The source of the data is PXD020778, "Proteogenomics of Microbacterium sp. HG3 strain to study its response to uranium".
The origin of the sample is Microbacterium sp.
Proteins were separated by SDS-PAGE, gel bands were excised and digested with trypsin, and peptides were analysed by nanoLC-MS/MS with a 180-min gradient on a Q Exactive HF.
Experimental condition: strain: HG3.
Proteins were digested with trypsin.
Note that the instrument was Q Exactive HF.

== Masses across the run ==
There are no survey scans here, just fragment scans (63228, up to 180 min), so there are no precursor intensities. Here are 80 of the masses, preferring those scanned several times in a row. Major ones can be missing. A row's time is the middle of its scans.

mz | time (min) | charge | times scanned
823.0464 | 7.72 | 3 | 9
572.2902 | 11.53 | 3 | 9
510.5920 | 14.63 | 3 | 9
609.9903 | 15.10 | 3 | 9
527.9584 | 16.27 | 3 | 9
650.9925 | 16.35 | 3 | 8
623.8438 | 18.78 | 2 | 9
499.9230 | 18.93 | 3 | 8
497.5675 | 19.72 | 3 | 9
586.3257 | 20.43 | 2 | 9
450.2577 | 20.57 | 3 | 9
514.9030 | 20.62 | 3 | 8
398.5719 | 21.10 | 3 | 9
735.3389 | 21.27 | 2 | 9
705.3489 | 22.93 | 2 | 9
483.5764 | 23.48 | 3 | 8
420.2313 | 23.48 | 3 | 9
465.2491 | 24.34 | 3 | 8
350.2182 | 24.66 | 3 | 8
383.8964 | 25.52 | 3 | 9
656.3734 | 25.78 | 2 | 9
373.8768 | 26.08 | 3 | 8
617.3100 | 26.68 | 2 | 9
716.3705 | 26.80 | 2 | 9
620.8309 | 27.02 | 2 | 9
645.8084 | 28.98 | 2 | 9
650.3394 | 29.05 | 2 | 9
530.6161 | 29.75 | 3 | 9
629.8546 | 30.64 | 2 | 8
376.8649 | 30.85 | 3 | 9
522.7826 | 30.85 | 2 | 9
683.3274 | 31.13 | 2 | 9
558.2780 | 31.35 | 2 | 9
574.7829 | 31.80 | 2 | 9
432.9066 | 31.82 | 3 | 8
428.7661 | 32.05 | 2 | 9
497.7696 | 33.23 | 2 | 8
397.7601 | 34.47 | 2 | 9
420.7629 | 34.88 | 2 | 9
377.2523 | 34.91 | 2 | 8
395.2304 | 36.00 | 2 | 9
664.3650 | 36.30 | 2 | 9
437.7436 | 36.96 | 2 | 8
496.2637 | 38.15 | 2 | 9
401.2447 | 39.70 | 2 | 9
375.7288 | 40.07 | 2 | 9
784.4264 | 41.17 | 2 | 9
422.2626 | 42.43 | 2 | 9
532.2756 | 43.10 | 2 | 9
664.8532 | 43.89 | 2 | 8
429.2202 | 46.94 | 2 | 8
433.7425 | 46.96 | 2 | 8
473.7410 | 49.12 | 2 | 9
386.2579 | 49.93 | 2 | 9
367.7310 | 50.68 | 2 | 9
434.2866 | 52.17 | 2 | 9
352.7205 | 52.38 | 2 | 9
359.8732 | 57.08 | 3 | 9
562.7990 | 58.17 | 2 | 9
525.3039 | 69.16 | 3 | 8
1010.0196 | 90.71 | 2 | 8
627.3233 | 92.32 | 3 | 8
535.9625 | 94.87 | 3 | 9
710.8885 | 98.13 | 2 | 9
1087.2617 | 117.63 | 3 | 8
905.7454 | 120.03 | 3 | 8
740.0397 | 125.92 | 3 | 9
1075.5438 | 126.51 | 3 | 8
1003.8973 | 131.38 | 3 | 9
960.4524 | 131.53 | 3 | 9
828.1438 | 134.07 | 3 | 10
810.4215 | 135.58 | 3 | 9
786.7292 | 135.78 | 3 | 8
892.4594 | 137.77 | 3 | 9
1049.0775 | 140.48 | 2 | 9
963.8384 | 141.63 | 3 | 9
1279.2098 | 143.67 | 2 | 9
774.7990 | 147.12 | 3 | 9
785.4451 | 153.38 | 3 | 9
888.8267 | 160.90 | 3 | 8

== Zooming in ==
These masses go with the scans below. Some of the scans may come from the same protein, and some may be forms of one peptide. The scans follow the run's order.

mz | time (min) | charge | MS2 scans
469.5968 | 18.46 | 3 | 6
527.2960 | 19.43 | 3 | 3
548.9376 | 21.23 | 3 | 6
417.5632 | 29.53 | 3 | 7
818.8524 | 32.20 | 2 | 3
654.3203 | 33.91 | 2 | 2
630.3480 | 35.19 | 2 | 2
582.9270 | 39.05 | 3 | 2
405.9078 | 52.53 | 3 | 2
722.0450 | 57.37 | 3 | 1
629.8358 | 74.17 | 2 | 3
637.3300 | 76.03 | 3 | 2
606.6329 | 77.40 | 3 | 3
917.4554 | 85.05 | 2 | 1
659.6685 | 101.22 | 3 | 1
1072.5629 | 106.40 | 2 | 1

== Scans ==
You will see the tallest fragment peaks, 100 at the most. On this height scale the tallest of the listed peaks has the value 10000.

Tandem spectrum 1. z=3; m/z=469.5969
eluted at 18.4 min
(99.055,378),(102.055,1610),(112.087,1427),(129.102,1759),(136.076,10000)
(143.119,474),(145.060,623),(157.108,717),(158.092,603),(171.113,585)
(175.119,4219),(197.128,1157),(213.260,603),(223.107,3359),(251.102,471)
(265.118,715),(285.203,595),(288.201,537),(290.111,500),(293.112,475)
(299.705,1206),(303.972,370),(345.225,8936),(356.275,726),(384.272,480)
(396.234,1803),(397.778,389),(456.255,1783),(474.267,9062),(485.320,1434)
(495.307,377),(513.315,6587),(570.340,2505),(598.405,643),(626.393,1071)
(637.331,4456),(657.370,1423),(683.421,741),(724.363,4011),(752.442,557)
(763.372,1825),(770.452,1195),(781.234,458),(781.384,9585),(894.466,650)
Fragment assignments: [(175.12, "y1 +R"), (288.20, "y2 +I"), (345.23, "y3 +G"), (474.27, "y4 +E"), (637.33, "y5 +Y"), (724.36, "y6 +S"), (781.38, "y7 +G"), (894.47, "y8 +I"), (285.20, "b2 +RK"), (384.27, "b3 +V"), (513.32, "b4 +E"), (626.39, "b5 +I"), (683.42, "b6 +G"), (770.45, "b7 +S"), (157.11, "y1-H2O"), (158.09, "y1-NH3"), (456.26, "y4-H2O"), (763.37, "y7-H2O"), (495.31, "b4-H2O"), (752.44, "b7-H2O"), (356.28, "a3"), (485.32, "a4"), (598.41, "a5"), (143.12, "int(IG-CO)"), (145.06, "int(GS)"), (171.11, "int(IG)"), (223.11, "int(SY-CO)"), (251.10, "int(SY)"), (265.12, "int(YE-CO)"), (293.11, "int(YE)"), (102.06, "E immonium"), (112.09, "R-NH3 immonium"), (136.08, "Y immonium")]
Peptide call: RKVEIGSYEGIR (confidence 0.75); else RKVEIGSYEGLR (confidence 0.25)
Mass alone cannot separate the I and L versions.
Protein: 30S ribosomal protein S13 (rpsM, A0ACD4B4K8, Microbacterium maritypicum)

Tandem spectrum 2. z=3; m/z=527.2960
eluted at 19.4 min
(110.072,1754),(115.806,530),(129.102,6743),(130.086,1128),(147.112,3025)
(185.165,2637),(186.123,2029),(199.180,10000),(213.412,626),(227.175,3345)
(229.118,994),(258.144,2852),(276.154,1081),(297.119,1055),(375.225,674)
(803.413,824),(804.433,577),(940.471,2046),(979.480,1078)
Fragment assignments: [(147.11, "y1 +K"), (276.15, "y2 +E"), (375.23, "y3 +V"), (803.41, "y7"), (940.47, "y8 +H"), (227.18, "b2 +IL"), (129.10, "y1-H2O"), (130.09, "y1-NH3"), (258.14, "y2-H2O"), (199.18, "a2"), (186.12, "int(GK)"), (229.12, "int(VE)"), (110.07, "H immonium")]
Peptide call: ILVEGKHDAELVEK (confidence 0.90)
Protein: DUF3097 domain-containing protein (F6W70_06235, A0AAD3X494, Microbacterium maritypicum)

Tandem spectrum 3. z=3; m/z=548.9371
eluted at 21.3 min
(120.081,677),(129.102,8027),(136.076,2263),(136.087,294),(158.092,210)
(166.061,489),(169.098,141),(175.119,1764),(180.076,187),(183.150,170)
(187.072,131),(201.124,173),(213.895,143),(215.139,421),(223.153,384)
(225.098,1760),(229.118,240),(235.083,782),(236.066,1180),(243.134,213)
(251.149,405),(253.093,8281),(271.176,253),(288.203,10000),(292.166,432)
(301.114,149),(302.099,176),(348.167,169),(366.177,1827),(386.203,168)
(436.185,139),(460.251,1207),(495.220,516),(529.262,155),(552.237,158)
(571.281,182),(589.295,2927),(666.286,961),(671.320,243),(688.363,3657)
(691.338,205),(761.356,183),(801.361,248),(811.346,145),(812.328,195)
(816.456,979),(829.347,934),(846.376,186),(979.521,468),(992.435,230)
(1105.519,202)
Fragment assignments: [(175.12, "y1 +R"), (288.20, "y2 +L"), (460.25, "y4 +GD"), (589.30, "y5 +E"), (688.36, "y6 +V"), (816.46, "y7 +K"), (979.52, "y8 +Y"), (253.09, "b2 +DH"), (366.18, "b3 +I"), (495.22, "b4 +E"), (552.24, "b5 +G"), (666.29, "b6 +N"), (829.35, "b7 +Y"), (158.09, "y1-NH3"), (271.18, "y2-NH3"), (386.20, "y3-NH3"), (571.28, "y5-H2O"), (235.08, "b2-H2O"), (348.17, "b3-H2O"), (812.33, "b7-NH3"), (225.10, "a2"), (187.07, "int(EG)"), (201.12, "int(VE-CO)"), (215.14, "int(IE-CO)"), (223.15, "int(HI-CO)"), (229.12, "int(VE)"), (243.13, "int(IE)"), (251.15, "int(HI)"), (292.17, "int(YK)"), (301.11, "int(EGN)"), (302.10, "int(EGD)"), (136.08, "Y immonium")]
Peptide call: DHIEGNYKVEGDLR (confidence 0.99)
Protein: 30S ribosomal protein S13 (rpsM, A0ACD4B4K8, Microbacterium maritypicum)

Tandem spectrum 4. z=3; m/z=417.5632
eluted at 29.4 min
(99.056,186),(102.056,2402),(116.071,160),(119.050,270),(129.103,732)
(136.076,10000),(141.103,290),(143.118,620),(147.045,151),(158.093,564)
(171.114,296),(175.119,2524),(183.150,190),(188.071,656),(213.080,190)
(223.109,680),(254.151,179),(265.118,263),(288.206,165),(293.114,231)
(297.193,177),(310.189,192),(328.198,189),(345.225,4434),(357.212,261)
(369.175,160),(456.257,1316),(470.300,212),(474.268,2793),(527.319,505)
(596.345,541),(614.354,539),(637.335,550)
Fragment assignments: [(175.12, "y1 +R"), (288.21, "y2 +I"), (345.23, "y3 +G"), (474.27, "y4 +E"), (637.34, "y5 +Y"), (357.21, "b3 +KVE"), (470.30, "b4 +I"), (527.32, "b5 +G"), (614.35, "b6 +S"), (158.09, "y1-NH3"), (328.20, "y3-NH3"), (456.26, "y4-H2O"), (596.35, "b6-H2O"), (143.12, "int(IG-CO)"), (171.11, "int(IG)"), (265.12, "int(YE-CO)"), (293.11, "int(YE)"), (102.06, "E immonium"), (136.08, "Y immonium")]
Peptide call: KVEIGSYEGIR (confidence 0.75); else KVEIGSYEGLR (confidence 0.25)
Mass alone cannot separate the I and L versions.
Protein: 30S ribosomal protein S13 (rpsM, A0ACD4B4K8, Microbacterium maritypicum)

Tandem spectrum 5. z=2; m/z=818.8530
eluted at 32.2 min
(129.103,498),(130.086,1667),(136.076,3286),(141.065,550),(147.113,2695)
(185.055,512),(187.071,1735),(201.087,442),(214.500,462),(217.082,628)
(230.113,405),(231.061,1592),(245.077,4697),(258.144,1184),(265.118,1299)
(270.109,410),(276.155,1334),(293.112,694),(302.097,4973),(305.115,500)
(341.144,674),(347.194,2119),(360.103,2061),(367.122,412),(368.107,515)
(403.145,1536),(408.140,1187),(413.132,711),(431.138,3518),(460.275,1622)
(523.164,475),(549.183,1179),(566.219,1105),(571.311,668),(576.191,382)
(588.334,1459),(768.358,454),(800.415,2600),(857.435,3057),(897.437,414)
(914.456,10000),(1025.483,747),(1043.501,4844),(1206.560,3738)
Fragment assignments: [(147.11, "y1 +K"), (276.16, "y2 +E"), (347.19, "y3 +A"), (460.28, "y4 +L"), (588.33, "y5 +Q"), (800.42, "y7 +PD"), (857.44, "y8 +G"), (914.46, "y9 +G"), (1043.50, "y10 +E"), (1206.56, "y11 +Y"), (187.07, "b2 +AD"), (302.10, "b3 +D"), (431.14, "b4 +E"), (129.10, "y1-H2O"), (130.09, "y1-NH3"), (258.14, "y2-H2O"), (571.31, "y5-NH3"), (897.44, "y9-NH3"), (1025.48, "y10-H2O"), (413.13, "b4-H2O"), (576.19, "b5-H2O"), (403.15, "a4"), (201.09, "int(AE)"), (217.08, "int(DE-CO)"), (231.06, "int(DD)"), (245.08, "int(DE)"), (265.12, "int(EY-CO)"), (270.11, "int(GPD)"), (293.11, "int(EY)"), (341.14, "int(PDQ)"), (360.10, "int(DDE)"), (408.14, "int(DEY)"), (523.16, "int(DDEY)"), (136.08, "Y immonium")]
Peptide call: ADDEYEGGPDQLAEK (confidence 0.99)
Protein: GTPase Der (der, A0A4Y4BCM1, Microbacterium maritypicum)

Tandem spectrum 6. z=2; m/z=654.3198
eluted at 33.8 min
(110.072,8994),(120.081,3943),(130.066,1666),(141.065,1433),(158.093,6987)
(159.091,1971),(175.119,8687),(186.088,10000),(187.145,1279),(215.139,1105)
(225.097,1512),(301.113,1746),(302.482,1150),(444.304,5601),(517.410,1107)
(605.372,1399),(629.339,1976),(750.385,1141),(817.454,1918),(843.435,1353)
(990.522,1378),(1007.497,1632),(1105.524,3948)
Fragment assignments: [(175.12, "y1 +R"), (444.30, "y3 +RI"), (186.09, "b2 +NA"), (301.11, "b3 +D"), (629.34, "y5-NH3"), (843.44, "y7-NH3"), (1105.52, "y9-NH3"), (158.09, "a2"), (120.08, "F immonium")]
Peptide call: NADFDVSDRIR (confidence 0.90)

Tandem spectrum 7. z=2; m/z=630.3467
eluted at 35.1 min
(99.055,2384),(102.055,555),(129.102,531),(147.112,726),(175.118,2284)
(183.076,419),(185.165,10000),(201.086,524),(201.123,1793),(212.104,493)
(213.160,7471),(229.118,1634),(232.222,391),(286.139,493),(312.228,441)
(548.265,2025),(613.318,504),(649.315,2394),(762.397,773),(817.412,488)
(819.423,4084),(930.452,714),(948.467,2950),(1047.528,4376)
Fragment assignments: [(175.12, "y1 +R"), (948.47, "y8"), (1047.53, "y9 +V"), (213.16, "b2 +LV"), (312.23, "b3 +V"), (930.45, "y8-H2O"), (185.17, "a2")]
Peptide call: LVVDHDVVAHR (confidence 0.90)
Protein: DUF6259 domain-containing protein (NS220_05045, A0A147EZ28, Microbacterium testaceum)

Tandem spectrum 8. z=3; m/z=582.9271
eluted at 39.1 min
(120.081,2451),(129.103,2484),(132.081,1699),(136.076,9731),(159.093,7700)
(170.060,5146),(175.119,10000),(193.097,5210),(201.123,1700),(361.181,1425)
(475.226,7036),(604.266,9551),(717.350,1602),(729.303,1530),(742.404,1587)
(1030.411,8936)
Fragment assignments: [(175.12, "y1 +R"), (361.18, "y3 +AD"), (475.23, "y4 +N"), (604.27, "y5 +E"), (717.35, "y6 +L"), (1030.41, "b8"), (159.09, "W immonium")]
Peptide call: WDRLNDDDLENADR (confidence 0.90)
Protein: GTPase Der (der, A0A4Y4BCM1, Microbacterium maritypicum)

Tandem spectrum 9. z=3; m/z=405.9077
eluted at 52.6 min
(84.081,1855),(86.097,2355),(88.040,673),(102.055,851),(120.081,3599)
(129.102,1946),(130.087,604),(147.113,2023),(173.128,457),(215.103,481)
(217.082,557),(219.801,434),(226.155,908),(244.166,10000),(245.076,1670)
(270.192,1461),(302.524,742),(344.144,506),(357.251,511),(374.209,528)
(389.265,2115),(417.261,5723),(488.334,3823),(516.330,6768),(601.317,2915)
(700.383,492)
Fragment assignments: [(147.11, "y1 +K"), (244.17, "y2 +P"), (357.25, "y3 +L"), (601.32, "y5 +DE"), (700.38, "y6 +V"), (270.19, "b2 +RI"), (417.26, "b3 +F"), (516.33, "b4 +V"), (129.10, "y1-H2O"), (130.09, "y1-NH3"), (226.16, "y2-H2O"), (389.27, "a3"), (488.33, "a4"), (215.10, "int(VD)"), (217.08, "int(DE-CO)"), (245.08, "int(DE)"), (344.14, "int(VDE)"), (84.08, "K-NH3 immonium"), (86.10, "L/I immonium"), (88.04, "D immonium"), (102.06, "E immonium"), (120.08, "F immonium")]
Peptide call: RIFVVDELPK (confidence 0.99)

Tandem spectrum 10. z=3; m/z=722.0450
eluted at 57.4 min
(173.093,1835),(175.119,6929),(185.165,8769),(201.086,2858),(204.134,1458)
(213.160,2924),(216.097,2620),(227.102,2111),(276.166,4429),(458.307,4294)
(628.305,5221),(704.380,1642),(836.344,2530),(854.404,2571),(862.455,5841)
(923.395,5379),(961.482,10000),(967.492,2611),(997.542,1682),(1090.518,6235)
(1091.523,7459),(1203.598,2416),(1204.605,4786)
Fragment assignments: [(175.12, "y1 +R"), (458.31, "y4 +AVL"), (704.38, "y6 +MD"), (961.48, "y9 +GAE"), (1090.52, "y10 +E"), (1203.60, "y11 +L"), (201.09, "b2 +AE"), (862.46, "b8"), (173.09, "a2"), (185.17, "int(VL-CO)"), (213.16, "int(VL)"), (1091.52, "y10 iso1")]
Peptide call: AEGLRPTHVLEGAEMDAVLR (confidence 0.90)

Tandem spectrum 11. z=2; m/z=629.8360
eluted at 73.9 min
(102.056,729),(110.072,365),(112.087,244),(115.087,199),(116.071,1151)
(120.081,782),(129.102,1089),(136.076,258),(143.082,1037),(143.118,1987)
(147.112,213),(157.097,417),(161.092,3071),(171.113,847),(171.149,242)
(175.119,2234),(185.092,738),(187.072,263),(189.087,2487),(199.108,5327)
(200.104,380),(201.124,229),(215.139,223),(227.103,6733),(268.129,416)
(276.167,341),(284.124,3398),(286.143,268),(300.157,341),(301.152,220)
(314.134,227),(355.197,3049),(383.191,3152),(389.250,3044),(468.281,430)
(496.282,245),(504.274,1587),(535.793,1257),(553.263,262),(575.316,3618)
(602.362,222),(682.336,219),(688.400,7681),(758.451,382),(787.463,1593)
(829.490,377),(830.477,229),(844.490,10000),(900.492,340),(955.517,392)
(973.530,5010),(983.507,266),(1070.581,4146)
Fragment assignments: [(175.12, "y1 +R"), (276.17, "y2 +T"), (389.25, "y3 +L"), (504.27, "y4 +D"), (575.32, "y5 +A"), (688.40, "y6 +L"), (787.46, "y7 +V"), (844.49, "y8 +G"), (973.53, "y9 +E"), (1070.58, "y10 +P"), (535.79, "y10^2"), (189.09, "b2 +TS"), (286.14, "b3 +P"), (983.51, "b10"), (955.52, "y9-H2O"), (268.13, "b3-H2O"), (553.26, "b6-H2O"), (161.09, "a2"), (129.10, "int(GV-CO)"), (157.10, "int(GV)"), (185.09, "int(SP)"), (187.07, "int(EG)"), (199.11, "int(PE-CO)"), (215.14, "int(LT)"), (227.10, "int(PE)"), (284.12, "int(PEG)"), (300.16, "int(LAD)"), (314.13, "int(SPE)"), (383.19, "int(PEGV)"), (102.06, "E immonium"), (112.09, "R-NH3 immonium")]
Peptide call: TSPEGVLADLTR (confidence 0.99)

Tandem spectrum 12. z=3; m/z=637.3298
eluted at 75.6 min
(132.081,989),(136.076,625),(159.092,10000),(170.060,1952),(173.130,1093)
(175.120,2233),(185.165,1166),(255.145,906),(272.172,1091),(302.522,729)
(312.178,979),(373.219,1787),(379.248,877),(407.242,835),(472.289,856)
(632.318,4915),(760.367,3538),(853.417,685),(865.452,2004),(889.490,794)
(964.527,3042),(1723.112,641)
Fragment assignments: [(175.12, "y1 +R"), (272.17, "y2 +P"), (373.22, "y3 +T"), (472.29, "y4 +V"), (632.32, "y5 +C[Carbamidomethyl]"), (760.37, "y6 +Q"), (407.24, "b4"), (865.45, "b8"), (964.53, "b9 +V"), (255.15, "y2-NH3"), (185.17, "a2"), (379.25, "a4"), (159.09, "W immonium")]
Peptide call: IVGHPFVDVWQC[Carbamidomethyl]VTPR (confidence 0.99)
Protein: DUF3097 domain-containing protein (F6W70_06235, A0AAD3X494, Microbacterium maritypicum)

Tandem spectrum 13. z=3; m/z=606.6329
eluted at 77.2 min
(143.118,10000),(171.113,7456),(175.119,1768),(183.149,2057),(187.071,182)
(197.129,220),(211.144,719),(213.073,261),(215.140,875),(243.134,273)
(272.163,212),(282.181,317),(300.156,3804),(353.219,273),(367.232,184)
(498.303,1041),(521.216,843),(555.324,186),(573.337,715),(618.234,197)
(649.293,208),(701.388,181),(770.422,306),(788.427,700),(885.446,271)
Fragment assignments: no assignments
Peptide call: no reliable match

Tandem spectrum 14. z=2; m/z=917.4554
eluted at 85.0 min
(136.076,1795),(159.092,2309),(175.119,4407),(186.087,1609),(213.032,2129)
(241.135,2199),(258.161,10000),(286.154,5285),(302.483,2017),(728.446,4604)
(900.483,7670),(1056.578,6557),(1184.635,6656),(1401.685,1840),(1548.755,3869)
Fragment assignments: [(175.12, "y1 +R"), (728.45, "y7"), (900.48, "y9 +GD"), (1056.58, "y11 +GV"), (1184.64, "y13 +GA"), (1401.69, "y15 +GC[Carbamidomethyl]"), (1548.76, "y16 +F"), (286.15, "b2 +WV"), (258.16, "a2"), (186.09, "int(GAG)"), (159.09, "W immonium")]
Peptide call: WVFGC[Carbamidomethyl]GAGVGDGALALQR (confidence 0.90)
Protein: CDP-glycerol glycerophosphotransferase family protein (NMQ05_11570, A0ACD4B2X4, Microbacterium maritypicum)

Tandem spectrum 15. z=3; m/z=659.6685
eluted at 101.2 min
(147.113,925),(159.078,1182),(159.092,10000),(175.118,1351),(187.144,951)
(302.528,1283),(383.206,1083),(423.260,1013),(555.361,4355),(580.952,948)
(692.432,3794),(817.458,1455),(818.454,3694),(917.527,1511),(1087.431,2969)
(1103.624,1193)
Fragment assignments: [(147.11, "y1 +K"), (423.26, "y3 +YL"), (692.43, "y6 +GVL"), (1087.43, "b10")]
Peptide call: MPVVDDEADDVVGVLYLK (confidence 0.60)

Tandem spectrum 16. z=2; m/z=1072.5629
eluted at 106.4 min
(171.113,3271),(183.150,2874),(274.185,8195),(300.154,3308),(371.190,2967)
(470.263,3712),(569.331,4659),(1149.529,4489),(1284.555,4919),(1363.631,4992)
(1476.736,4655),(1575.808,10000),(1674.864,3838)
Fragment assignments: [(274.19, "y2 +VR"), (1149.53, "y10"), (1363.63, "y12 +DV"), (1476.74, "y13 +L"), (1575.81, "y14 +V"), (1674.86, "y15 +V"), (300.15, "b3 +AEV"), (371.19, "b4 +A"), (470.26, "b5 +V"), (569.33, "b6 +V"), (171.11, "int(VA)")]
Peptide call: AEVAVVVLDVSESISEQDVR (confidence 0.90)
Protein: a variant or close relative of GTPase Der (der, A0A4Y4BCM1, Microbacterium maritypicum)

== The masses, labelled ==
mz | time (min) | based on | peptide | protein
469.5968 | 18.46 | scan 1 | RKVEIGSYEGIR (I or L uncertain) | rpsM
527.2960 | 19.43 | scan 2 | ILVEGKHDAELVEK | DUF3097 domain-containing protein (A0AAD3X494)
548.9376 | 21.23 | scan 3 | DHIEGNYKVEGDLR | rpsM
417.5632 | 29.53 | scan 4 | KVEIGSYEGIR (I or L uncertain) | rpsM
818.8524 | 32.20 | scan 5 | ADDEYEGGPDQLAEK | der
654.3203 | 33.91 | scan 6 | NADFDVSDRIR | -
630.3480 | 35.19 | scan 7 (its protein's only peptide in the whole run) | LVVDHDVVAHR | DUF6259 domain-containing protein (A0A147EZ28) (rests on one peptide)
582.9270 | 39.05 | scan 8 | WDRLNDDDLENADR | der
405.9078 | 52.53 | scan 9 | RIFVVDELPK | -
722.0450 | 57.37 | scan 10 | AEGLRPTHVLEGAEMDAVLR | -
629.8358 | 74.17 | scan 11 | TSPEGVLADLTR | -
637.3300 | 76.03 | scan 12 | IVGHPFVDVWQC[Carbamidomethyl]VTPR | DUF3097 domain-containing protein (A0AAD3X494)
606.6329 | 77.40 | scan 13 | unlabelled | -
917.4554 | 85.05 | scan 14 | WVFGC[Carbamidomethyl]GAGVGDGALALQR | CDP-glycerol glycerophosphotransferase family protein (A0ACD4B2X4)
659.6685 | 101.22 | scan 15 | MPVVDDEADDVVGVLYLK (uncertain) | -
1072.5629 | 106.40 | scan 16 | AEVAVVVLDVSESISEQDVR | a variant or close relative of der

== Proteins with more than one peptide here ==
- Scans 1, 3 and 4: 3 peptides of 30S ribosomal protein S13 (rpsM, A0ACD4B4K8, Microbacterium maritypicum). These scans cover residues 58-71 and 80-91 of its 124 residues.
- Scans 2 and 12: 2 peptides of DUF3097 domain-containing protein (F6W70_06235, A0AAD3X494, Microbacterium maritypicum). These scans cover residues 112-125 and 193-208 of its 279 residues.
- Scans 5, 8 and 16: 3 peptides of GTPase Der (der, A0A4Y4BCM1, Microbacterium maritypicum) or of its close relatives.